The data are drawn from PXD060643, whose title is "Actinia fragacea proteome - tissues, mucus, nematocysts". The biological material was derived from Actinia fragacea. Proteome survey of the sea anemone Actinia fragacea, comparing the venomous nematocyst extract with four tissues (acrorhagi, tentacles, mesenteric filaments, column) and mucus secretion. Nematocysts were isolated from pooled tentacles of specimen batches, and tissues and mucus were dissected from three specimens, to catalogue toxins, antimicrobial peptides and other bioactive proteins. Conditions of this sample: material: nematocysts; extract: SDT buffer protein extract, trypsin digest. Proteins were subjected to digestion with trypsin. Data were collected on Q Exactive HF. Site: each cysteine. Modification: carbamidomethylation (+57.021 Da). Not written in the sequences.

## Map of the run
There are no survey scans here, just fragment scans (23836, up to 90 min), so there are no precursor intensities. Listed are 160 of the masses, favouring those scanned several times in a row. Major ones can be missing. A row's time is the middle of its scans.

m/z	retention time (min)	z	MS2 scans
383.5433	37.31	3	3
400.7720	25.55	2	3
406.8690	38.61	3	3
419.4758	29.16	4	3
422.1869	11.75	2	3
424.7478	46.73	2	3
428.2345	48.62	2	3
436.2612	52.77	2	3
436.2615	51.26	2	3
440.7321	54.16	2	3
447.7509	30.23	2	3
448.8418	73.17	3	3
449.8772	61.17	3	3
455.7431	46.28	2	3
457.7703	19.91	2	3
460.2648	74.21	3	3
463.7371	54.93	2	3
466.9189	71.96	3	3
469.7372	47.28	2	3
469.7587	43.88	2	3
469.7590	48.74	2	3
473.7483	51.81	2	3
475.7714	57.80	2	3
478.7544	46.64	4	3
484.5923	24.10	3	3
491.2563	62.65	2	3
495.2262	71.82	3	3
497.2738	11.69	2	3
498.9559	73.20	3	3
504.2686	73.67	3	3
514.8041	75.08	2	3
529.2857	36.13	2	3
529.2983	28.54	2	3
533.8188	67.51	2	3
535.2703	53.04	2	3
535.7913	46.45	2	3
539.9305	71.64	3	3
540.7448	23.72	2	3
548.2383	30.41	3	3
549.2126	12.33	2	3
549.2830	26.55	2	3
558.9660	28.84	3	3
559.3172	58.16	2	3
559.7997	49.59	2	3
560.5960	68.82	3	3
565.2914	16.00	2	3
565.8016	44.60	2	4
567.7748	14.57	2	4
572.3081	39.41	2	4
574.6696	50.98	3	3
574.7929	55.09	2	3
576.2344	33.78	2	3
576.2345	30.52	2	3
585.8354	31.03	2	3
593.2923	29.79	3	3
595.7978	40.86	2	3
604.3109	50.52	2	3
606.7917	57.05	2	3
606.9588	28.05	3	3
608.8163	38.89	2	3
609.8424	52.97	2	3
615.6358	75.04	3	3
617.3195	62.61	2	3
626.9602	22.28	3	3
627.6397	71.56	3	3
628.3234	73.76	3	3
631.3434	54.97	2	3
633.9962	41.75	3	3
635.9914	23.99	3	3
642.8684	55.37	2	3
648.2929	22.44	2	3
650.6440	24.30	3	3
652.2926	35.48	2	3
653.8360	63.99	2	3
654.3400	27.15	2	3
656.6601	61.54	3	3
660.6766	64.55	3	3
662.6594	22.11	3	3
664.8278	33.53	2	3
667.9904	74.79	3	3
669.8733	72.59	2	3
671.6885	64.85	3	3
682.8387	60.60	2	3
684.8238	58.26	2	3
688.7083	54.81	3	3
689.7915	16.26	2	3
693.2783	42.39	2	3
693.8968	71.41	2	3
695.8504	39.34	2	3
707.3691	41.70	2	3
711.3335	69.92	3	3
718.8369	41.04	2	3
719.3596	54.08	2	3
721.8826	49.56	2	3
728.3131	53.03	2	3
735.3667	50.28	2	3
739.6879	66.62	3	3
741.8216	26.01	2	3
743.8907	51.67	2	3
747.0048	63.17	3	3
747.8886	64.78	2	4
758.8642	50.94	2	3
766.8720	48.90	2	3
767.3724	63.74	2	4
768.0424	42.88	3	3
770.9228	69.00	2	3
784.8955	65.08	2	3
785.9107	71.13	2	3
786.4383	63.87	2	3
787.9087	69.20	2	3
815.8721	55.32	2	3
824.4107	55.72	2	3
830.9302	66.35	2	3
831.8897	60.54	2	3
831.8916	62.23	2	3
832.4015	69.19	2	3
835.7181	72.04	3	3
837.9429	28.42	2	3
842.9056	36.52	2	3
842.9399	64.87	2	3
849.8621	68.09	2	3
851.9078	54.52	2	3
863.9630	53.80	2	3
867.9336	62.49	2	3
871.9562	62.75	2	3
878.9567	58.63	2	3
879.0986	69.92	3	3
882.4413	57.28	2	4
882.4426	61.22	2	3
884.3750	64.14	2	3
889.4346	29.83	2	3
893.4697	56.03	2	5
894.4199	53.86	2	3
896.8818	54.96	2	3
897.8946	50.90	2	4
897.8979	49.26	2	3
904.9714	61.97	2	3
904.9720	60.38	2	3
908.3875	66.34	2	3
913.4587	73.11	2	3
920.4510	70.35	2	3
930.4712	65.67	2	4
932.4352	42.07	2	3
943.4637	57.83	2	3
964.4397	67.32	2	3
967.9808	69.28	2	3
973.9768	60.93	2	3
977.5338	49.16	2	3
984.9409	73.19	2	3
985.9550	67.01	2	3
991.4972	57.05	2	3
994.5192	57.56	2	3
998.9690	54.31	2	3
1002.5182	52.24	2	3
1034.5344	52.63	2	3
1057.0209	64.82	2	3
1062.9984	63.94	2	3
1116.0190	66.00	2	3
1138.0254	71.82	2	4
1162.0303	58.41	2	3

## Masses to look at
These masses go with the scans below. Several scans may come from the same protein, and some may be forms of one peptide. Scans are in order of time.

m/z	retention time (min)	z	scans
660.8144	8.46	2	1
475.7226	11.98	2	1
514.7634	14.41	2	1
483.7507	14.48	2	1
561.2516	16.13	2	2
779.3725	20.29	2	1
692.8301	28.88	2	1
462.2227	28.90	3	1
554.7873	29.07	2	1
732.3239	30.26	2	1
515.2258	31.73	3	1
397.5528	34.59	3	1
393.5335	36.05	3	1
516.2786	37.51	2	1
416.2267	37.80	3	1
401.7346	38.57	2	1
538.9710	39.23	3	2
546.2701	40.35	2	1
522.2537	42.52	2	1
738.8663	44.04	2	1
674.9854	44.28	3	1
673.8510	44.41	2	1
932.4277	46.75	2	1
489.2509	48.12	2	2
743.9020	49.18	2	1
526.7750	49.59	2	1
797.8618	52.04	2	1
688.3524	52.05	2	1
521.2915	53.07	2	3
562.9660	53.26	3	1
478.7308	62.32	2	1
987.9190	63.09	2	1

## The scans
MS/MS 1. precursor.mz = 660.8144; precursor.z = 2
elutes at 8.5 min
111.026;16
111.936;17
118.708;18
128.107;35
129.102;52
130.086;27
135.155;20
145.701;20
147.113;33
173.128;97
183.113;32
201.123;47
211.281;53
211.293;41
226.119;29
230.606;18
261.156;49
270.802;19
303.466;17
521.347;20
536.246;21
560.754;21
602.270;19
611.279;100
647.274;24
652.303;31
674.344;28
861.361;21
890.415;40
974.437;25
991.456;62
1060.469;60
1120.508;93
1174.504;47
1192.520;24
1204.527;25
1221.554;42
Leading candidate: VTETSRPCENK
Confidence: 0.99
From: Hornerin-like (LOC116306447, A0A6P8J2T0, Actinia tenebrosa)
Fragment assignments:
m/z 129.102: y1-H2O
m/z 130.086: y1-NH3
m/z 147.113: y1
m/z 173.128: a2
m/z 183.113: b2-H2O
m/z 201.123: b2
m/z 261.156: y2
m/z 560.754: y9²⁺
m/z 602.270: y10-H2O²⁺
m/z 611.279: y10²⁺
m/z 647.274: y5
m/z 652.303: precursor-NH3²⁺
m/z 674.344: b6
m/z 890.415: y7
m/z 974.437: y8-NH3
m/z 991.456: y8
m/z 1060.469: b9
m/z 1120.508: y9
m/z 1174.504: b10
m/z 1204.527: y10-NH3
m/z 1221.554: y10

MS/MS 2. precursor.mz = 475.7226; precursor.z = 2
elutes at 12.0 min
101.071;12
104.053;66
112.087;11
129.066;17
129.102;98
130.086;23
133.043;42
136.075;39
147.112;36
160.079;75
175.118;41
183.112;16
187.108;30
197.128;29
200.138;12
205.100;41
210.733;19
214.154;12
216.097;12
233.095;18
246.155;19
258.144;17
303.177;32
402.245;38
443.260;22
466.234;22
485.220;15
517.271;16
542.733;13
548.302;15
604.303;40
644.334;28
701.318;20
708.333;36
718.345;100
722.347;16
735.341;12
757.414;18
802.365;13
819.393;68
Leading candidate: MTNSDLNR
Confidence: 0.99
From: 60S ribosomal protein L4-like (LOC116300912, A0A6P8IGA8, Actinia tenebrosa)
Fragment assignments:
m/z 104.053: imm. M
m/z 112.087: imm. R-NH3
m/z 175.118: y1
m/z 205.100: a2
m/z 233.095: b2
m/z 402.245: y3
m/z 517.271: y4
m/z 604.303: y5
m/z 701.318: y6-NH3
m/z 718.345: y6
m/z 802.365: y7-NH3
m/z 819.393: y7

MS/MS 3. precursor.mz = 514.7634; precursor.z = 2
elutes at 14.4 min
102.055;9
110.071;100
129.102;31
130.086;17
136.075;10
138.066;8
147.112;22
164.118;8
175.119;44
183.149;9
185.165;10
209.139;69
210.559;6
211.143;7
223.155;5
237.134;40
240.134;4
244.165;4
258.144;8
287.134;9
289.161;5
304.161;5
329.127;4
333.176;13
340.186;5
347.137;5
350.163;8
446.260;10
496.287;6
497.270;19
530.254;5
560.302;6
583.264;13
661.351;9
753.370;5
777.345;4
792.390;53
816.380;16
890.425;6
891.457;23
Leading candidate: HVMTNLGEK
Confidence: 0.99
From: Calmodulin-like protein 12 (LOC116309061, A0A6P8J6M5, Actinia tenebrosa)
Fragment assignments:
m/z 102.055: imm. E
m/z 110.071: imm. H
m/z 129.102: y1-H2O
m/z 130.086: y1-NH3
m/z 147.112: y1
m/z 209.139: a2
m/z 237.134: b2
m/z 258.144: y2-H2O
m/z 329.127: internal MTN-H2O
m/z 333.176: y3
m/z 347.137: internal MTN
m/z 350.163: b3-H2O
m/z 446.260: y4
m/z 560.302: y5
m/z 583.264: b5
m/z 661.351: y6
m/z 753.370: b7
m/z 792.390: y7
m/z 891.457: y8

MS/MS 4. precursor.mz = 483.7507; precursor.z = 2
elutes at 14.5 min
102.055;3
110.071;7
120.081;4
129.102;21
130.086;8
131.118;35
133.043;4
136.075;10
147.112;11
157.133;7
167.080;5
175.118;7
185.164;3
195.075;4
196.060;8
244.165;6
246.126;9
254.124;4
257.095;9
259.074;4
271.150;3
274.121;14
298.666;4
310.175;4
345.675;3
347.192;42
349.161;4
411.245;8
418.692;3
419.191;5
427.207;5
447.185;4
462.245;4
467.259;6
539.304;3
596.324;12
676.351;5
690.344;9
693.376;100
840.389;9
Leading candidate: LCPGGHLGR
Confidence: 0.99
From: 60S ribosomal protein L4-like (LOC116300912, A0A6P8IGA8, Actinia tenebrosa)
Fragment assignments:
m/z 110.071: imm. H
m/z 133.043: imm. C(cam)
m/z 175.118: y1
m/z 246.126: a2
m/z 274.121: b2
m/z 298.666: y6²⁺
m/z 347.192: y7²⁺
m/z 349.161: internal PGGH
m/z 418.692: y8-NH3²⁺
m/z 427.207: y8²⁺
m/z 462.245: internal PGGHL
m/z 539.304: y5
m/z 596.324: y6
m/z 676.351: y7-NH3
m/z 693.376: y7

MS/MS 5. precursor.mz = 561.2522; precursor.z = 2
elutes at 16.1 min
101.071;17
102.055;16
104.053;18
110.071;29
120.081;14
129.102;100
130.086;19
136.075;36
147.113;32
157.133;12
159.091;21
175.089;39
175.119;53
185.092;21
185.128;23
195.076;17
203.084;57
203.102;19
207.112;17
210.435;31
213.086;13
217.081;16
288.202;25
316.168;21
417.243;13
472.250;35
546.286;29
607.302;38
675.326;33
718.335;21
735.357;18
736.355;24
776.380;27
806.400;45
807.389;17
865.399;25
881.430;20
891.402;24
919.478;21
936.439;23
Leading candidate: ETDTEEEIR
Confidence: 0.99
From: Calmodulin-like protein 12 (LOC116309061, A0A6P8J6M5, Actinia tenebrosa)
Fragment assignments:
m/z 102.055: a1
m/z 175.119: y1
m/z 203.102: a2
m/z 213.086: b2-H2O
m/z 288.202: y2
m/z 417.243: y3
m/z 546.286: y4
m/z 675.326: y5
m/z 776.380: y6
m/z 891.402: y7
Apparently also in the isolation window: MALAQSSTNAK (2+, m/z 561.29): y1 147.113, b2 203.084, b3 316.168, y6 607.302, y7 735.357, y8 806.400, y9 919.478

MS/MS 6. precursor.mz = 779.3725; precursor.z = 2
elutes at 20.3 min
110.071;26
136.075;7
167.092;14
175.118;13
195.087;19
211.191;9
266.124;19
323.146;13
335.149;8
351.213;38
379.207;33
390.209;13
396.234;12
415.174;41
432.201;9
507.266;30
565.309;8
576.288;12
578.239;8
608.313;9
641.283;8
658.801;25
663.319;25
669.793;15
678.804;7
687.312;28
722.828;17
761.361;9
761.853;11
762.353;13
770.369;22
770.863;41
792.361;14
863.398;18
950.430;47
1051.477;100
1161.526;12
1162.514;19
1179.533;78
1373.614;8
Leading candidate: LAGHQTSAESWGTGR
Confidence: 0.99
From: 60S ribosomal protein L4-like (LOC116300912, A0A6P8IGA8, Actinia tenebrosa)
Fragment assignments:
m/z 110.071: imm. H
m/z 167.092: internal GH-CO
m/z 175.118: y1
m/z 195.087: internal GH
m/z 266.124: internal HQ
m/z 323.146: internal GHQ
m/z 351.213: a4
m/z 379.207: b4
m/z 390.209: y4
m/z 432.201: y8²⁺
m/z 507.266: b5
m/z 576.288: y5
m/z 608.313: b6
m/z 658.801: y12²⁺
m/z 663.319: y6
m/z 678.804: y13-NH3²⁺
m/z 687.312: y13²⁺
m/z 722.828: y14²⁺
m/z 770.369: precursor-H2O²⁺
m/z 770.863: precursor-NH3²⁺
m/z 792.361: y7
m/z 863.398: y8
m/z 950.430: y9
m/z 1051.477: y10
m/z 1161.526: y11-H2O
m/z 1162.514: y11-NH3
m/z 1179.533: y11
m/z 1373.614: y13

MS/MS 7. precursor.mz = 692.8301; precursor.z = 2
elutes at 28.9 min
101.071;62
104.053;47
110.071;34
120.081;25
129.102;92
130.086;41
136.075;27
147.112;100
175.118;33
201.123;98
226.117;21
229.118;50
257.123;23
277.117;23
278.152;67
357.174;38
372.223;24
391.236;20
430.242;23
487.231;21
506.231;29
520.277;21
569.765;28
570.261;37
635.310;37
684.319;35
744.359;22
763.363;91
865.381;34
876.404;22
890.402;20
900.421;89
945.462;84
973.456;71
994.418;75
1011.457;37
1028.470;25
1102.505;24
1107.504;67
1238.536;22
Leading candidate: DLQQHGADELMK
Confidence: 0.99
From: Arp2/3 complex 34 kDa subunit (LOC116308718, A0A6P8J5R1, Actinia tenebrosa)
Fragment assignments:
m/z 101.071: imm. Q
m/z 104.053: imm. M
m/z 110.071: imm. H
m/z 129.102: y1-H2O
m/z 130.086: y1-NH3
m/z 147.112: y1
m/z 201.123: a2
m/z 229.118: b2
m/z 257.123: internal QQ
m/z 278.152: y2
m/z 357.174: b3
m/z 391.236: y3
m/z 506.231: y9-NH3²⁺
m/z 520.277: y4
m/z 569.765: y10-H2O²⁺
m/z 570.261: y10-NH3²⁺
m/z 635.310: y5
m/z 684.319: precursor-NH3²⁺
m/z 763.363: y7
m/z 865.381: b8
m/z 900.421: y8
m/z 994.418: b9
m/z 1011.457: y9-NH3
m/z 1028.470: y9
m/z 1107.504: b10
m/z 1238.536: b11

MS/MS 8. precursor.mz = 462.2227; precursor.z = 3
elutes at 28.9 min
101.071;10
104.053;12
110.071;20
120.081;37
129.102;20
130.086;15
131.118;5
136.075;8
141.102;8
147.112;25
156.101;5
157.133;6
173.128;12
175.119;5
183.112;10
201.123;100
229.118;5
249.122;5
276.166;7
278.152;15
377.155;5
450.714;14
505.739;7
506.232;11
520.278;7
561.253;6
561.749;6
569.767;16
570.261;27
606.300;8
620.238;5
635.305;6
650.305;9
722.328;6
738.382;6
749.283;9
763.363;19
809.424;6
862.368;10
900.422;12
The same neutral mass as scan 7, at another charge and at about the same time. Recurring here: that scan's b2, y1, y2, y4, y5, y7 and y8.
Leading candidate: DLQQHGADELMK
Confidence: 0.99
From: Arp2/3 complex 34 kDa subunit (LOC116308718, A0A6P8J5R1, Actinia tenebrosa)
Fragment assignments:
m/z 101.071: imm. Q
m/z 104.053: imm. M
m/z 110.071: imm. H
m/z 129.102: y1-H2O
m/z 130.086: y1-NH3
m/z 147.112: y1
m/z 201.123: a2
m/z 229.118: b2
m/z 278.152: y2
m/z 450.714: y8²⁺
m/z 505.739: y9-H2O²⁺
m/z 506.232: y9-NH3²⁺
m/z 520.278: y4
m/z 569.767: y10-H2O²⁺
m/z 570.261: y10-NH3²⁺
m/z 635.305: y5
m/z 763.363: y7
m/z 900.422: y8

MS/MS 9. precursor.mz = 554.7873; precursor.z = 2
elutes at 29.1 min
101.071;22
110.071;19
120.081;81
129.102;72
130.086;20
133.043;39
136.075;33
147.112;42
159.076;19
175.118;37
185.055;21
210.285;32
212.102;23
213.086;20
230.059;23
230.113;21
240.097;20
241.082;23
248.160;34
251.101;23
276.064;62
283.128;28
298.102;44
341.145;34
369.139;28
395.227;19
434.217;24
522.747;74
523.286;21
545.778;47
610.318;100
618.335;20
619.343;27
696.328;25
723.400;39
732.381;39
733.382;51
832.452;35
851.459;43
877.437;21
Leading candidate: QEGAISGAFTK
Confidence: 0.99
From: Phosphatidylinositol 4,5-bisphosphate 3-kinase catalytic subunit beta isoform-like (LOC116291413, A0A6P8HHM2, Actinia tenebrosa)
Fragment assignments:
m/z 101.071: a1
m/z 120.081: imm. F
m/z 129.102: y1-H2O
m/z 130.086: y1-NH3
m/z 147.112: y1
m/z 230.113: a2
m/z 240.097: b2-H2O
m/z 241.082: b2-NH3
m/z 248.160: y2
m/z 298.102: b3-NH3
m/z 369.139: b4-NH3
m/z 395.227: y3
m/z 523.286: y5
m/z 545.778: precursor-H2O²⁺
m/z 610.318: y6
m/z 696.328: b8-H2O
m/z 723.400: y7
m/z 851.459: y9

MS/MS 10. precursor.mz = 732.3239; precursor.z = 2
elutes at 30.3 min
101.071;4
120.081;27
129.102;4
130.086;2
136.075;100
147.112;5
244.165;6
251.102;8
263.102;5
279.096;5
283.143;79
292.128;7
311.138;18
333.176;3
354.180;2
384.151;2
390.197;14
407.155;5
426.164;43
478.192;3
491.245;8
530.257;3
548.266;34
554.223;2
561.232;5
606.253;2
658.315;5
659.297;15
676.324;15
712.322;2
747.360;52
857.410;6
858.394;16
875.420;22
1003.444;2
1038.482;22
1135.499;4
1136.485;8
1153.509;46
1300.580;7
Leading candidate: YFDYQAQGTGGEK
Confidence: 0.99
From: Arp2/3 complex 34 kDa subunit (LOC116308718, A0A6P8J5R1, Actinia tenebrosa)
Fragment assignments:
m/z 101.071: imm. Q
m/z 120.081: imm. F
m/z 129.102: y1-H2O
m/z 130.086: y1-NH3
m/z 136.075: imm. Y
m/z 147.112: y1
m/z 251.102: internal DY-CO
m/z 263.102: internal FD
m/z 279.096: internal DY
m/z 283.143: a2
m/z 292.128: internal YQ
m/z 311.138: b2
m/z 333.176: y3
m/z 390.197: y4
m/z 407.155: internal DYQ
m/z 426.164: b3
m/z 478.192: internal DYQA
m/z 491.245: y5
m/z 530.257: y6-H2O
m/z 548.266: y6
m/z 554.223: internal FDYQ
m/z 658.315: y7-H2O
m/z 659.297: y7-NH3
m/z 676.324: y7
m/z 747.360: y8
m/z 857.410: y9-H2O
m/z 858.394: y9-NH3
m/z 875.420: y9
m/z 1038.482: y10
m/z 1135.499: y11-H2O
m/z 1136.485: y11-NH3
m/z 1153.509: y11
m/z 1300.580: y12

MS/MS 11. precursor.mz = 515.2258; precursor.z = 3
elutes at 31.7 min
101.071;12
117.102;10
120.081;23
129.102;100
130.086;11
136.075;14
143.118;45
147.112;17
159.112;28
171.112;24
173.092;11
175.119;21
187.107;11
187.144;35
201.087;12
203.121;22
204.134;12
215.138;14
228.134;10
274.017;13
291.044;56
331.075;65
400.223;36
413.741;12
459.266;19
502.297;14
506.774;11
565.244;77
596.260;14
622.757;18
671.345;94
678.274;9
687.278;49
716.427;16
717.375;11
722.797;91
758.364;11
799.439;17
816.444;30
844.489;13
Leading candidate: VAEDFRDDCNFR
Confidence: 0.99
From: Endoplasmic reticulum resident protein 44-like (LOC116306711, A0A6P8IZQ9, Actinia tenebrosa)
Fragment assignments:
m/z 120.081: imm. F
m/z 143.118: a2
m/z 171.112: b2
m/z 175.119: y1
m/z 565.244: y8²⁺
m/z 596.260: y4
m/z 622.757: y9²⁺
m/z 678.274: y10-H2O²⁺
m/z 687.278: y10²⁺
m/z 722.797: y11²⁺

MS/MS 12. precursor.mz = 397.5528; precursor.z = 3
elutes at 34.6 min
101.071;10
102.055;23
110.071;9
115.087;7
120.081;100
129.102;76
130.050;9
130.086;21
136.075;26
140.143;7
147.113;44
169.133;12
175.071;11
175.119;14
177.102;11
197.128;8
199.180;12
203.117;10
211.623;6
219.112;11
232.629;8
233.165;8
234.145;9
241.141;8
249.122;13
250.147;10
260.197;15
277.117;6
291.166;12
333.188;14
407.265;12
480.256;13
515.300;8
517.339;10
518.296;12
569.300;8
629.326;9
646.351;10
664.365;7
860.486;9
Leading candidate: DSKPVEQFLK
Confidence: 0.99
From: Uncharacterized protein LOC116297793 (LOC116297793, A0A6P8IB26, Actinia tenebrosa)
Fragment assignments:
m/z 101.071: imm. Q
m/z 102.055: imm. E
m/z 120.081: imm. F
m/z 129.102: y1-H2O
m/z 130.086: y1-NH3
m/z 147.113: y1
m/z 175.071: a2
m/z 260.197: y2
m/z 407.265: y3
m/z 518.296: y4-NH3
m/z 646.351: y5-H2O
m/z 664.365: y5
m/z 860.486: y7

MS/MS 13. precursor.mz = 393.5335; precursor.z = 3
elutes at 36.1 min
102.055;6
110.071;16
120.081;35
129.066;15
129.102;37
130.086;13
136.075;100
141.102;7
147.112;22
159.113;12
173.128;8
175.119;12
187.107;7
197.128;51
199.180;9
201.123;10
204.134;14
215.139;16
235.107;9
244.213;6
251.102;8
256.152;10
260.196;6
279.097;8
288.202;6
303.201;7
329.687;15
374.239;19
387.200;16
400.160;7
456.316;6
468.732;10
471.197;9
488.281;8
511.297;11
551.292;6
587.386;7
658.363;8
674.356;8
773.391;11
Leading candidate: EIYDFHAVGK
Confidence: 0.99
From: DBH-like monooxygenase protein 2 homolog (LOC116291339, A0A6P8HF57, Actinia tenebrosa)
Fragment assignments:
m/z 102.055: a1
m/z 110.071: imm. H
m/z 120.081: imm. F
m/z 129.102: y1-H2O
m/z 130.086: y1-NH3
m/z 136.075: imm. Y
m/z 147.112: y1
m/z 187.107: y2-NH3
m/z 204.134: y2
m/z 215.139: a2
m/z 251.102: internal YD-CO
m/z 256.152: y5²⁺
m/z 279.097: internal YD
m/z 303.201: y3
m/z 329.687: y6²⁺
m/z 374.239: y4
m/z 387.200: y7²⁺
m/z 400.160: internal DFH
m/z 468.732: y8²⁺
m/z 471.197: internal DFHA
m/z 511.297: y5
m/z 658.363: y6
m/z 773.391: y7

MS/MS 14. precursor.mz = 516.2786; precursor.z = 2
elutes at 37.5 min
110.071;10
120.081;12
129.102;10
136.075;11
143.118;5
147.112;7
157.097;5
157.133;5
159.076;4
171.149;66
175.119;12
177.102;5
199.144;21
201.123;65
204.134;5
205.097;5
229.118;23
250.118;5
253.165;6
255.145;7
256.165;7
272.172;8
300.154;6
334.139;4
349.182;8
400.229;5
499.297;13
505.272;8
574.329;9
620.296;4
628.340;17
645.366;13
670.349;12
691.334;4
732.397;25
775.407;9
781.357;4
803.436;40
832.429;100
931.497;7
Leading candidate: DIASATNALR
Confidence: 0.99
From: U1 small nuclear ribonucleoprotein A-like isoform X1 (LOC116308596, A0A6P8J5F7, Actinia tenebrosa)
Fragment assignments:
m/z 175.119: y1
m/z 201.123: a2
m/z 229.118: b2
m/z 300.154: b3
m/z 574.329: y5
m/z 628.340: y6-NH3
m/z 645.366: y6
m/z 732.397: y7
m/z 803.436: y8
Apparently also in the isolation window: NYEVHVLADGVSSR (3+, m/z 515.93): y3 349.182, y5 505.272, y6 620.296, y7 691.334

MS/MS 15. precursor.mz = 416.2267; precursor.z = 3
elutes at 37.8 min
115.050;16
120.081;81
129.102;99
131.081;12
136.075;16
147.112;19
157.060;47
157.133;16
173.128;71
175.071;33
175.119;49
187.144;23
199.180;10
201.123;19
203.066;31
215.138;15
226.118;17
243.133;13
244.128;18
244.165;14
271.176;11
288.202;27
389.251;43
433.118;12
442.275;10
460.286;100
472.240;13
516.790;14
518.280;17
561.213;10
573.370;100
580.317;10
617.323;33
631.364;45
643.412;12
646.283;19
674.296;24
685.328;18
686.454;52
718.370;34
Leading candidate: SDDDKILATIR
Confidence: 0.99
From: Uncharacterized protein LOC116297793 (LOC116297793, A0A6P8IB26, Actinia tenebrosa)
Fragment assignments:
m/z 175.071: a2
m/z 175.119: y1
m/z 187.144: internal TI-CO
m/z 203.066: b2
m/z 215.138: internal TI
m/z 244.128: internal DK
m/z 271.176: y2-NH3
m/z 288.202: y2
m/z 389.251: y3
m/z 433.118: b4
m/z 442.275: y4-H2O
m/z 460.286: y4
m/z 472.240: internal DDKI
m/z 561.213: b5
m/z 573.370: y5
m/z 580.317: y10²⁺
m/z 674.296: b6
m/z 686.454: y6

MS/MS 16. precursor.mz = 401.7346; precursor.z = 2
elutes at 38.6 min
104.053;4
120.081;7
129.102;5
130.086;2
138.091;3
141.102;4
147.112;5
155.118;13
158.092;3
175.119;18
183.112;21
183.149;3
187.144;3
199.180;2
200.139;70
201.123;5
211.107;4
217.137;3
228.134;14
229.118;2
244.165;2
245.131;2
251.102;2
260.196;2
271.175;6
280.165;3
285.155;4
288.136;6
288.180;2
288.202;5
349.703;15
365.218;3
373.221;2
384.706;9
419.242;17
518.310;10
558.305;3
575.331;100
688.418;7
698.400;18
Leading candidate: NLGVMLR
Confidence: 0.99
From: 60S ribosomal protein L4-like (LOC116300912, A0A6P8IGA8, Actinia tenebrosa)
Fragment assignments:
m/z 104.053: imm. M
m/z 158.092: y1-NH3
m/z 175.119: y1
m/z 200.139: a2
m/z 211.107: b2-NH3
m/z 217.137: internal ML-CO
m/z 228.134: b2
m/z 245.131: internal ML
m/z 271.175: y2-NH3
m/z 285.155: b3
m/z 288.136: internal GVM
m/z 288.202: y2
m/z 419.242: y3
m/z 518.310: y4
m/z 558.305: y5-NH3
m/z 575.331: y5
m/z 688.418: y6

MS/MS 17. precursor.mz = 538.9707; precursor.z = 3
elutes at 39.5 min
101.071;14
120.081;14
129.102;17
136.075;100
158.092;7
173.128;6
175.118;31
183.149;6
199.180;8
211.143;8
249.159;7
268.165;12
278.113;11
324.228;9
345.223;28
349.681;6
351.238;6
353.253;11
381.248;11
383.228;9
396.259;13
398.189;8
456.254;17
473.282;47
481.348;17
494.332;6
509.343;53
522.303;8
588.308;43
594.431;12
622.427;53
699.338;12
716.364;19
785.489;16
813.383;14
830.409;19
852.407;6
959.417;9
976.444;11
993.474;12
Leading candidate: KGPLIIYNQDQGIR
Confidence: 0.99
From: 60S ribosomal protein L4-like (LOC116300912, A0A6P8IGA8, Actinia tenebrosa)
Fragment assignments:
m/z 101.071: imm. Q
m/z 136.075: imm. Y
m/z 158.092: y1-NH3
m/z 175.118: y1
m/z 183.149: internal PL-CO
m/z 211.143: internal PL
m/z 268.165: internal GPL
m/z 278.113: internal YN
m/z 324.228: internal PLI
m/z 345.223: y3
m/z 349.681: y6-H2O²⁺
m/z 381.248: internal GPLI
m/z 396.259: b4
m/z 456.254: y4-NH3
m/z 473.282: y4
m/z 481.348: a5
m/z 509.343: b5
m/z 588.308: y5
m/z 594.431: a6
m/z 622.427: b6
m/z 699.338: y6-NH3
m/z 716.364: y6
m/z 785.489: b7
m/z 813.383: y7-NH3
m/z 830.409: y7
m/z 976.444: y8-NH3
m/z 993.474: y8

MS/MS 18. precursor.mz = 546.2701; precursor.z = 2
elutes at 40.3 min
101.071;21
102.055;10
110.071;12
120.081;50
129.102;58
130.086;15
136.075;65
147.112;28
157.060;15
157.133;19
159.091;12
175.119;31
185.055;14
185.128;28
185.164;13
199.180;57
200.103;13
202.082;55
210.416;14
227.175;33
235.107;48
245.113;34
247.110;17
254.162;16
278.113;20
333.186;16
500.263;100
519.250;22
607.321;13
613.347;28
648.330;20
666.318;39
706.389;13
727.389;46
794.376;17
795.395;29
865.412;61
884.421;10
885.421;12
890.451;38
Leading candidate: NSYNLPRPM
Confidence: 0.99
From: 60S ribosomal protein L4-like (LOC116300912, A0A6P8IGA8, Actinia tenebrosa)
Fragment assignments:
m/z 136.075: imm. Y
m/z 185.055: b2-NH3
m/z 202.082: b2
m/z 247.110: y2
m/z 500.263: y4
m/z 613.347: y5
m/z 727.389: y6
m/z 890.451: y7

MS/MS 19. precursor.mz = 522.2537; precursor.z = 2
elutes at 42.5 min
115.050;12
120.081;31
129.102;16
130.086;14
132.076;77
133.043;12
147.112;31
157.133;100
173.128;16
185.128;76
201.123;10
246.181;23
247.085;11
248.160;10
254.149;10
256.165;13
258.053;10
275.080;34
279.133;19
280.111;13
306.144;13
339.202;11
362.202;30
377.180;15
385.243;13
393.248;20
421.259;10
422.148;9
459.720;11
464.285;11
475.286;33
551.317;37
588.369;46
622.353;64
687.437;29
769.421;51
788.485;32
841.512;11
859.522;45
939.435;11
Leading candidate: NCFASAFVK
Confidence: 0.99
From: Arp2/3 complex 34 kDa subunit (LOC116308718, A0A6P8J5R1, Actinia tenebrosa)
Fragment assignments:
m/z 120.081: imm. F
m/z 129.102: y1-H2O
m/z 130.086: y1-NH3
m/z 133.043: imm. C(cam)
m/z 147.112: y1
m/z 246.181: y2
m/z 247.085: a2
m/z 258.053: b2-NH3
m/z 275.080: b2
m/z 306.144: internal FAS
m/z 377.180: internal FASA
m/z 393.248: y3
m/z 422.148: b3
m/z 464.285: y4
m/z 551.317: y5
m/z 622.353: y6
m/z 769.421: y7

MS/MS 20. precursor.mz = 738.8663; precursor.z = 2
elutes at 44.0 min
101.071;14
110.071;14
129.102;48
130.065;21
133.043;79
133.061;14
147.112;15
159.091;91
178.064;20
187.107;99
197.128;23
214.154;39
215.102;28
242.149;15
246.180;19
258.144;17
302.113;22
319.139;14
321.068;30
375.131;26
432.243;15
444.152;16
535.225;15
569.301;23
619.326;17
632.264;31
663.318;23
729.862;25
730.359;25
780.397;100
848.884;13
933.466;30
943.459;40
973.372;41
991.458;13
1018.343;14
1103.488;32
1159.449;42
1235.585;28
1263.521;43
Leading candidate: no reliable match

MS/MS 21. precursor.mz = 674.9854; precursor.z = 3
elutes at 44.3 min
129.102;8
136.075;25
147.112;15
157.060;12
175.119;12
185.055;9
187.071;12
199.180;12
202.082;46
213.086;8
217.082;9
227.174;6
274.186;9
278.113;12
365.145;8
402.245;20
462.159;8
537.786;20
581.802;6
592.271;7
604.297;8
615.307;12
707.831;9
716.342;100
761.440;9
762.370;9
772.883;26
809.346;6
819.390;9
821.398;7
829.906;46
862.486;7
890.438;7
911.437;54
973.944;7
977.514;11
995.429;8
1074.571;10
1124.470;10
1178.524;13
Compared with scan 2, the neutral mass is about 1072.50 Da heavier. Recurring here: that scan's y1, y3, y5 and y7.
Leading candidate: NSYNLPRPMMTNSDLNR
Confidence: 0.99
From: 60S ribosomal protein L4-like (LOC116300912, A0A6P8IGA8, Actinia tenebrosa)
Fragment assignments:
m/z 136.075: imm. Y
m/z 175.119: y1
m/z 185.055: b2-NH3
m/z 202.082: b2
m/z 278.113: internal YN
m/z 365.145: b3
m/z 402.245: y3
m/z 462.159: b4-NH3
m/z 592.271: b5
m/z 604.297: y5
m/z 707.831: y12-NH3²⁺
m/z 716.342: y12²⁺
m/z 772.883: y13²⁺
m/z 819.390: y7
m/z 821.398: y14-NH3²⁺
m/z 829.906: y14²⁺
m/z 911.437: y15²⁺
m/z 1178.524: y10

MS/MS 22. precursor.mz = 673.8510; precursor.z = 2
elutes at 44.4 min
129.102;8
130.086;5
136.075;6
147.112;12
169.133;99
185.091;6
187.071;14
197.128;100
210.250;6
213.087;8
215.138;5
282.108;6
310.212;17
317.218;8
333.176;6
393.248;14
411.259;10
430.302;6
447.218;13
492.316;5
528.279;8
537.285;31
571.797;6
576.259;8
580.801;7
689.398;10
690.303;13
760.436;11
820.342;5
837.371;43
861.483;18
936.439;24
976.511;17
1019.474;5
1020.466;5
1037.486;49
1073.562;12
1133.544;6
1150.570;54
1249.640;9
Leading candidate: PVITVFNENGEK
Confidence: 0.99
From: 60S ribosomal protein L4-like (LOC116300912, A0A6P8IGA8, Actinia tenebrosa)
Fragment assignments:
m/z 129.102: y1-H2O
m/z 130.086: y1-NH3
m/z 147.112: y1
m/z 169.133: a2
m/z 187.071: internal GE
m/z 197.128: b2
m/z 215.138: internal IT
m/z 310.212: b3
m/z 333.176: y3
m/z 393.248: b4-H2O
m/z 411.259: b4
m/z 447.218: y4
m/z 492.316: b5-H2O
m/z 576.259: y5
m/z 690.303: y6
m/z 820.342: y7-NH3
m/z 837.371: y7
m/z 936.439: y8
m/z 1019.474: y9-H2O
m/z 1020.466: y9-NH3
m/z 1037.486: y9
m/z 1133.544: y10-NH3
m/z 1150.570: y10
m/z 1249.640: y11

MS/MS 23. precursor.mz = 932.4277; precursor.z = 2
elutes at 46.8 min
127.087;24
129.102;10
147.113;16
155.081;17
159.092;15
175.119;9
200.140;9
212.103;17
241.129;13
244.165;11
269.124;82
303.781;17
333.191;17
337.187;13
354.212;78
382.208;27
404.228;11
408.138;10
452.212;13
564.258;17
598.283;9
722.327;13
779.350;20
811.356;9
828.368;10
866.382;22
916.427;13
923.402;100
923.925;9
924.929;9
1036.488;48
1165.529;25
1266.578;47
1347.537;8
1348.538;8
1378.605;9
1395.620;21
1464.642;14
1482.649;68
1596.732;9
Leading candidate: GPNISETEIGSGGTCAWK
Confidence: 0.99
From: Protein transport protein SEC23 (LOC116294867, A0A6P8I0K2, Actinia tenebrosa)
Fragment assignments:
m/z 127.087: a2
m/z 129.102: y1-H2O
m/z 147.113: y1
m/z 155.081: b2
m/z 159.092: imm. W
m/z 212.103: internal PN
m/z 241.129: a3
m/z 269.124: b3
m/z 333.191: y2
m/z 354.212: a4
m/z 382.208: b4
m/z 404.228: y3
m/z 452.212: b5-NH3
m/z 564.258: y4
m/z 598.283: b6
m/z 722.327: y6
m/z 779.350: y7
m/z 828.368: b8
m/z 866.382: y8
m/z 923.402: y9
m/z 1036.488: y10
m/z 1165.529: y11
m/z 1266.578: y12
m/z 1395.620: y13
m/z 1464.642: y14-H2O
m/z 1482.649: y14

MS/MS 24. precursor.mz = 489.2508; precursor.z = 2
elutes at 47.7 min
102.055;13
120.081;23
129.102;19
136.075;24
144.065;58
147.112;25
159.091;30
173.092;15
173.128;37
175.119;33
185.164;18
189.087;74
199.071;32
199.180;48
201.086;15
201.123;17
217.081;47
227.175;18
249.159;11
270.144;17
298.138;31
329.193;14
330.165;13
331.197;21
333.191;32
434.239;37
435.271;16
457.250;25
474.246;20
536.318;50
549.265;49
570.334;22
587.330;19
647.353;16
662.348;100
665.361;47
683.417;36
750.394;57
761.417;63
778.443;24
Leading candidate: DTVLDTWK
Confidence: 0.99
From: Sulfide:quinone oxidoreductase, mitochondrial (LOC116300013, A0A6P8IDV2, Actinia tenebrosa)
Fragment assignments:
m/z 129.102: y1-H2O
m/z 147.112: y1
m/z 159.091: imm. W
m/z 173.128: internal TV-CO
m/z 189.087: a2
m/z 199.071: b2-H2O
m/z 201.123: internal TV
m/z 217.081: b2
m/z 298.138: b3-H2O
m/z 330.165: internal LDT
m/z 333.191: y2
m/z 434.239: y3
m/z 549.265: y4
m/z 662.348: y5
m/z 761.417: y6
Apparently also in the isolation window: EALETFIR (2+, m/z 489.77): y1 175.119, b2 201.086, y3 435.271, y4 536.318, y5 665.361, y6 778.443

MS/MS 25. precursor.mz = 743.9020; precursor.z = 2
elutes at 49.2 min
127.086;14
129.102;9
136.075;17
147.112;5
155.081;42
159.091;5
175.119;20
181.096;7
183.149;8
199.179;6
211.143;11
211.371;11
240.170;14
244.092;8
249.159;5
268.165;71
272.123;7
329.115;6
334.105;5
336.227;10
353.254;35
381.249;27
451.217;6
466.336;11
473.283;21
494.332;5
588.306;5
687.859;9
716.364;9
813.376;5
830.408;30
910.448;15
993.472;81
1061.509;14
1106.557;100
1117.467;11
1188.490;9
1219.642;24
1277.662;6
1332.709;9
Compared with scan 17, the neutral mass is about 128.10 Da lighter. Shared peaks include scan 17's y1, y4, y5, y6, y7 and y8. Shifted by that mass: that scan's b4 to 268.165 (b3 here), b5 to 381.249 (b4 here), b6 to 494.332 (b5 here).
Leading candidate: GPLIIYNQDQGIR
Confidence: 0.99
From: 60S ribosomal protein L4-like (LOC116300912, A0A6P8IGA8, Actinia tenebrosa)
Fragment assignments:
m/z 127.086: a2
m/z 136.075: imm. Y
m/z 155.081: b2
m/z 175.119: y1
m/z 183.149: internal PL-CO
m/z 211.143: internal PL
m/z 240.170: a3
m/z 244.092: internal QD
m/z 268.165: b3
m/z 353.254: a4
m/z 381.249: b4
m/z 466.336: a5
m/z 473.283: y4
m/z 494.332: b5
m/z 588.306: y5
m/z 716.364: y6
m/z 813.376: y7-NH3
m/z 830.408: y7
m/z 993.472: y8
m/z 1106.557: y9
m/z 1219.642: y10

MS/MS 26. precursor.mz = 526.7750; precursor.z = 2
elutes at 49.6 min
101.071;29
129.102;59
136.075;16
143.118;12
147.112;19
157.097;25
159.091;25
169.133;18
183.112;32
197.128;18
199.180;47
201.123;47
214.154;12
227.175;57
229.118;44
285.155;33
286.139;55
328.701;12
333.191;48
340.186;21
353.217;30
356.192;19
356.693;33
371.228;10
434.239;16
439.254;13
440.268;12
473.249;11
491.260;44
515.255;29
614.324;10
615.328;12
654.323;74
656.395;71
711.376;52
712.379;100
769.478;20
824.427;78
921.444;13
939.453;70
Leading candidate: LDGLYGTWK
Confidence: 0.99
From: 60S ribosomal protein L4-like (LOC116300912, A0A6P8IGA8, Actinia tenebrosa)
Fragment assignments:
m/z 129.102: y1-H2O
m/z 136.075: imm. Y
m/z 147.112: y1
m/z 159.091: imm. W
m/z 201.123: a2
m/z 229.118: b2
m/z 286.139: b3
m/z 333.191: y2
m/z 434.239: y3
m/z 473.249: y4-H2O
m/z 491.260: y4
m/z 654.323: y5
m/z 824.427: y7
m/z 921.444: y8-H2O
m/z 939.453: y8

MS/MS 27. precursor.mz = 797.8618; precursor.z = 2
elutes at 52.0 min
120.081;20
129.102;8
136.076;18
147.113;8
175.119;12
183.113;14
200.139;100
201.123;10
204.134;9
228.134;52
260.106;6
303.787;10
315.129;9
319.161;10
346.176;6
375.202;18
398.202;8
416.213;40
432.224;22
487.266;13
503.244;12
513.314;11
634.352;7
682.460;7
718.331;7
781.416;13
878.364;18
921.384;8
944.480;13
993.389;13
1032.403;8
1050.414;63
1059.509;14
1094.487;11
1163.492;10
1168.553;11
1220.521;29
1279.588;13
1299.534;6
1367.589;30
Leading candidate: NIFGIGDCTNSPN[Deamidated]GK
Confidence: 0.98
From: Sulfide:quinone oxidoreductase, mitochondrial (LOC116300013, A0A6P8IDV2, Actinia tenebrosa)
Fragment assignments:
m/z 120.081: imm. F
m/z 129.102: y1-H2O
m/z 147.113: y1
m/z 200.139: a2
m/z 204.134: y2
m/z 228.134: b2
m/z 319.161: y3
m/z 375.202: b3
m/z 398.202: y4-H2O
m/z 416.213: y4
m/z 432.224: b4
m/z 503.244: y5
m/z 718.331: y7
m/z 878.364: y8
m/z 993.389: y9
m/z 1032.403: y10-H2O
m/z 1050.414: y10
m/z 1163.492: y11
m/z 1220.521: y12
m/z 1367.589: y13

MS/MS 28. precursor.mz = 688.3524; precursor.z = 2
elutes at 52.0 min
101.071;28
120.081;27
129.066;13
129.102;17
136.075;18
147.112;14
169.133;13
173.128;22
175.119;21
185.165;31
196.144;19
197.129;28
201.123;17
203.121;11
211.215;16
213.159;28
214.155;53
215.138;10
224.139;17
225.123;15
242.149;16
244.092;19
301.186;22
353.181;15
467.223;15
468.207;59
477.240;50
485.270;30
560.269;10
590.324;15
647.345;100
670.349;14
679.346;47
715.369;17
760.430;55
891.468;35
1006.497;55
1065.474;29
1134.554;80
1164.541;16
Leading candidate: QIQDMLGIGSSAR
Confidence: 0.99
From: Protein transport protein SEC23 (LOC116294867, A0A6P8I0K2, Actinia tenebrosa)
Fragment assignments:
m/z 101.071: a1
m/z 175.119: y1
m/z 214.155: a2
m/z 224.139: b2-H2O
m/z 225.123: b2-NH3
m/z 242.149: b2
m/z 244.092: internal QD
m/z 353.181: b3-NH3
m/z 467.223: b4-H2O
m/z 468.207: b4-NH3
m/z 477.240: y5
m/z 590.324: y6
m/z 647.345: y7
m/z 679.346: precursor-H2O²⁺
m/z 760.430: y8
m/z 891.468: y9
m/z 1006.497: y10
m/z 1134.554: y11

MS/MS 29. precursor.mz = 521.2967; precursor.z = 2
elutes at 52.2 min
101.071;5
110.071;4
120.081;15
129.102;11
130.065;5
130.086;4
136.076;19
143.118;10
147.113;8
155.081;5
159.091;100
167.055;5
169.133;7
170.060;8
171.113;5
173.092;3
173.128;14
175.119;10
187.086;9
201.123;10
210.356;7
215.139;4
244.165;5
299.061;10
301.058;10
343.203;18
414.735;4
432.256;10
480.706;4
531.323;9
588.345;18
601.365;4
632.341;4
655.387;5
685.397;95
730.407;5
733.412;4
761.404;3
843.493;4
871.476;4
Leading candidate: GLWPGVGTVR
Confidence: 0.99
From: Sulfide:quinone oxidoreductase, mitochondrial (LOC116300013, A0A6P8IDV2, Actinia tenebrosa)
Fragment assignments:
m/z 143.118: a2
m/z 155.081: internal PG
m/z 159.091: imm. W
m/z 171.113: b2
m/z 173.128: internal TV-CO
m/z 175.119: y1
m/z 201.123: internal TV
m/z 343.203: y7²⁺
m/z 432.256: y4
m/z 531.323: y5
m/z 588.345: y6
m/z 685.397: y7
m/z 871.476: y8

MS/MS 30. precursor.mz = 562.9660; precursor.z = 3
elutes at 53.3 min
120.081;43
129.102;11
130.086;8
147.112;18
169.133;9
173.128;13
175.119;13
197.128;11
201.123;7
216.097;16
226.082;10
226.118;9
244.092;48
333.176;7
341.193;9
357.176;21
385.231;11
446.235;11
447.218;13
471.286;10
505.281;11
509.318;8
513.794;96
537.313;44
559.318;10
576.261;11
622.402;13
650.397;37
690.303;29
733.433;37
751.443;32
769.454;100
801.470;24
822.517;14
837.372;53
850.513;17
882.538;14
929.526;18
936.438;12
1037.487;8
Compared with scan 22, the neutral mass is about 340.19 Da heavier. The peaks in common include scan 22's y1, y3, y4, y5, y6, y7, y8 and y9. Shifted by that mass: that scan's b2 to 537.313 (b5 here), b3 to 650.397 (b6 here), b4 to 751.443 (b7 here).
Leading candidate: [Acetyl]-AARPVITVFNENGEK
Confidence: 0.99
From: 60S ribosomal protein L4-like (LOC116300912, A0A6P8IGA8, Actinia tenebrosa)
Fragment assignments:
m/z 120.081: imm. F
m/z 129.102: y1-H2O
m/z 130.086: y1-NH3
m/z 147.112: y1
m/z 169.133: internal PV-CO
m/z 173.128: internal TV-CO
m/z 197.128: internal PV
m/z 201.123: internal TV
m/z 216.097: internal NE-CO
m/z 226.082: internal NE-H2O
m/z 244.092: internal NE
m/z 333.176: y3
m/z 341.193: b3
m/z 447.218: y4
m/z 509.318: a5
m/z 537.313: b5
m/z 576.261: y5
m/z 622.402: a6
m/z 650.397: b6
m/z 690.303: y6
m/z 733.433: b7-H2O
m/z 751.443: b7
m/z 822.517: a8
m/z 837.372: y7
m/z 850.513: b8
m/z 936.438: y8
m/z 1037.487: y9

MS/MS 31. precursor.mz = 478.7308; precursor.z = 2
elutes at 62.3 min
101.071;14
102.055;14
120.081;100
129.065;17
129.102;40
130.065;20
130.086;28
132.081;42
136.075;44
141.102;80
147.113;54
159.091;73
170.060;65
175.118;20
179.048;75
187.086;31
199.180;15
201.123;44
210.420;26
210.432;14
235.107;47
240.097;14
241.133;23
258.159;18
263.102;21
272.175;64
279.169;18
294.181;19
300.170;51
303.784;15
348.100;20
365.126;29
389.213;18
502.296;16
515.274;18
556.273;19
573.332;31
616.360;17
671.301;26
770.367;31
Leading candidate: WVDDFFK
Confidence: 0.99
From: E3 UFM1-protein ligase 1 homolog (LOC116308395, A0A6P8J4U1, Actinia tenebrosa)
Fragment assignments:
m/z 120.081: imm. F
m/z 129.102: y1-H2O
m/z 130.086: y1-NH3
m/z 147.113: y1
m/z 159.091: imm. W
m/z 258.159: a2
m/z 294.181: y2
m/z 556.273: y4
m/z 671.301: y5
m/z 770.367: y6

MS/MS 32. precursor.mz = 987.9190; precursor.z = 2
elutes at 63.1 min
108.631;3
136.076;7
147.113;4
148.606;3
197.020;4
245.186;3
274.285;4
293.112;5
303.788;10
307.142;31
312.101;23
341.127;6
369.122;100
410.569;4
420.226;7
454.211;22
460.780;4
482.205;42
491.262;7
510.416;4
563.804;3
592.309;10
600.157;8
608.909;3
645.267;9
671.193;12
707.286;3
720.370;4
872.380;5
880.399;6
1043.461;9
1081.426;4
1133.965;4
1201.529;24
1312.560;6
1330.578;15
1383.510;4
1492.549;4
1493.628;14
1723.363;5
Leading candidate: no peptide assigned

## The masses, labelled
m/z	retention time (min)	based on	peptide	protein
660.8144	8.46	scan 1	VTETSRPCENK	Hornerin-like (A0A6P8J2T0)
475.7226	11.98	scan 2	MTNSDLNR	60S ribosomal protein L4-like (A0A6P8IGA8)
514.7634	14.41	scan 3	HVMTNLGEK	Calmodulin-like protein 12 (A0A6P8J6M5)
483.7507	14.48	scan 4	LCPGGHLGR	60S ribosomal protein L4-like (A0A6P8IGA8)
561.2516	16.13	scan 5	ETDTEEEIR	Calmodulin-like protein 12 (A0A6P8J6M5)
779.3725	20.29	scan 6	LAGHQTSAESWGTGR	60S ribosomal protein L4-like (A0A6P8IGA8)
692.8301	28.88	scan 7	DLQQHGADELMK	Arp2/3 complex 34 kDa subunit (A0A6P8J5R1)
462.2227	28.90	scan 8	DLQQHGADELMK	Arp2/3 complex 34 kDa subunit (A0A6P8J5R1)
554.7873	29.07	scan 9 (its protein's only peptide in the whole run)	QEGAISGAFTK	Phosphatidylinositol 4,5-bisphosphate 3-kinase catalytic subunit beta isoform-like (A0A6P8HHM2) (rests on one peptide)
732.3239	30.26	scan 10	YFDYQAQGTGGEK	Arp2/3 complex 34 kDa subunit (A0A6P8J5R1)
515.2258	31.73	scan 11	VAEDFRDDCNFR	Endoplasmic reticulum resident protein 44-like (A0A6P8IZQ9)
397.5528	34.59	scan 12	DSKPVEQFLK	Uncharacterized protein LOC116297793 (A0A6P8IB26)
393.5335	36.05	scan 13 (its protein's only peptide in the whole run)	EIYDFHAVGK	DBH-like monooxygenase protein 2 homolog (A0A6P8HF57) (rests on one peptide)
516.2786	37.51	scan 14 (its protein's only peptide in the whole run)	DIASATNALR	U1 small nuclear ribonucleoprotein A-like isoform X1 (A0A6P8J5F7) (rests on one peptide)
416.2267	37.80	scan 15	SDDDKILATIR	Uncharacterized protein LOC116297793 (A0A6P8IB26)
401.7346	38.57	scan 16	NLGVMLR	60S ribosomal protein L4-like (A0A6P8IGA8)
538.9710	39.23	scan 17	KGPLIIYNQDQGIR	60S ribosomal protein L4-like (A0A6P8IGA8)
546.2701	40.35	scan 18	NSYNLPRPM	60S ribosomal protein L4-like (A0A6P8IGA8)
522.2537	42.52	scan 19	NCFASAFVK	Arp2/3 complex 34 kDa subunit (A0A6P8J5R1)
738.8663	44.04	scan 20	not assigned	-
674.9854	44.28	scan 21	NSYNLPRPMMTNSDLNR	60S ribosomal protein L4-like (A0A6P8IGA8)
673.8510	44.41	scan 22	PVITVFNENGEK	60S ribosomal protein L4-like (A0A6P8IGA8)
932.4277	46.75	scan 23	GPNISETEIGSGGTCAWK	Protein transport protein SEC23 (A0A6P8I0K2)
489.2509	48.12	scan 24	DTVLDTWK	Sulfide:quinone oxidoreductase, mitochondrial (A0A6P8IDV2)
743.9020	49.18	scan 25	GPLIIYNQDQGIR	60S ribosomal protein L4-like (A0A6P8IGA8)
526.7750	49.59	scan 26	LDGLYGTWK	60S ribosomal protein L4-like (A0A6P8IGA8)
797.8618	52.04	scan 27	NIFGIGDCTNSPN[Deamidated]GK	Sulfide:quinone oxidoreductase, mitochondrial (A0A6P8IDV2)
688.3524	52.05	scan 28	QIQDMLGIGSSAR	Protein transport protein SEC23 (A0A6P8I0K2)
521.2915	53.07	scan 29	GLWPGVGTVR	Sulfide:quinone oxidoreductase, mitochondrial (A0A6P8IDV2)
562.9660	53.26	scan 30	[Acetyl]-AARPVITVFNENGEK	60S ribosomal protein L4-like (A0A6P8IGA8)
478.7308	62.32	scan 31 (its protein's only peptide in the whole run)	WVDDFFK	E3 UFM1-protein ligase 1 homolog (A0A6P8J4U1) (rests on one peptide)
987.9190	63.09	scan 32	not assigned	-

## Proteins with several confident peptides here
- Scans 2, 4, 6, 16, 17, 18, 21, 22, 25, 26 and 30: 11 peptides of 60S ribosomal protein L4-like (LOC116300912, A0A6P8IGA8, Actinia tenebrosa). These scans cover residues 2-16, 55-69, 203-216, 238-246, 258-266, 273-289 and 319-325 of its 359 residues.
- Scans 3 and 5: 2 peptides of Calmodulin-like protein 12 (LOC116309061, A0A6P8J6M5, Actinia tenebrosa). These scans cover residues 79-87 and 108-116 of its 447 residues.
- Scans 7, 8, 10 and 19: 3 peptides of Arp2/3 complex 34 kDa subunit (LOC116308718, A0A6P8J5R1, Actinia tenebrosa). These scans cover residues 62-73 and 117-138 of its 297 residues.
- Scans 12 and 15: 2 peptides of Uncharacterized protein LOC116297793 (LOC116297793, A0A6P8IB26, Actinia tenebrosa). These scans cover residues 53-62 and 395-405 of its 865 residues.
- Scans 23 and 28: 2 peptides of Protein transport protein SEC23 (LOC116294867, A0A6P8I0K2, Actinia tenebrosa). These scans cover residues 200-212 and 439-456 of its 774 residues.
- Scans 24, 27 and 29: 3 peptides of Sulfide:quinone oxidoreductase, mitochondrial (LOC116300013, A0A6P8IDV2, Actinia tenebrosa). These scans cover residues 187-194, 348-362 and 451-460 of its 469 residues.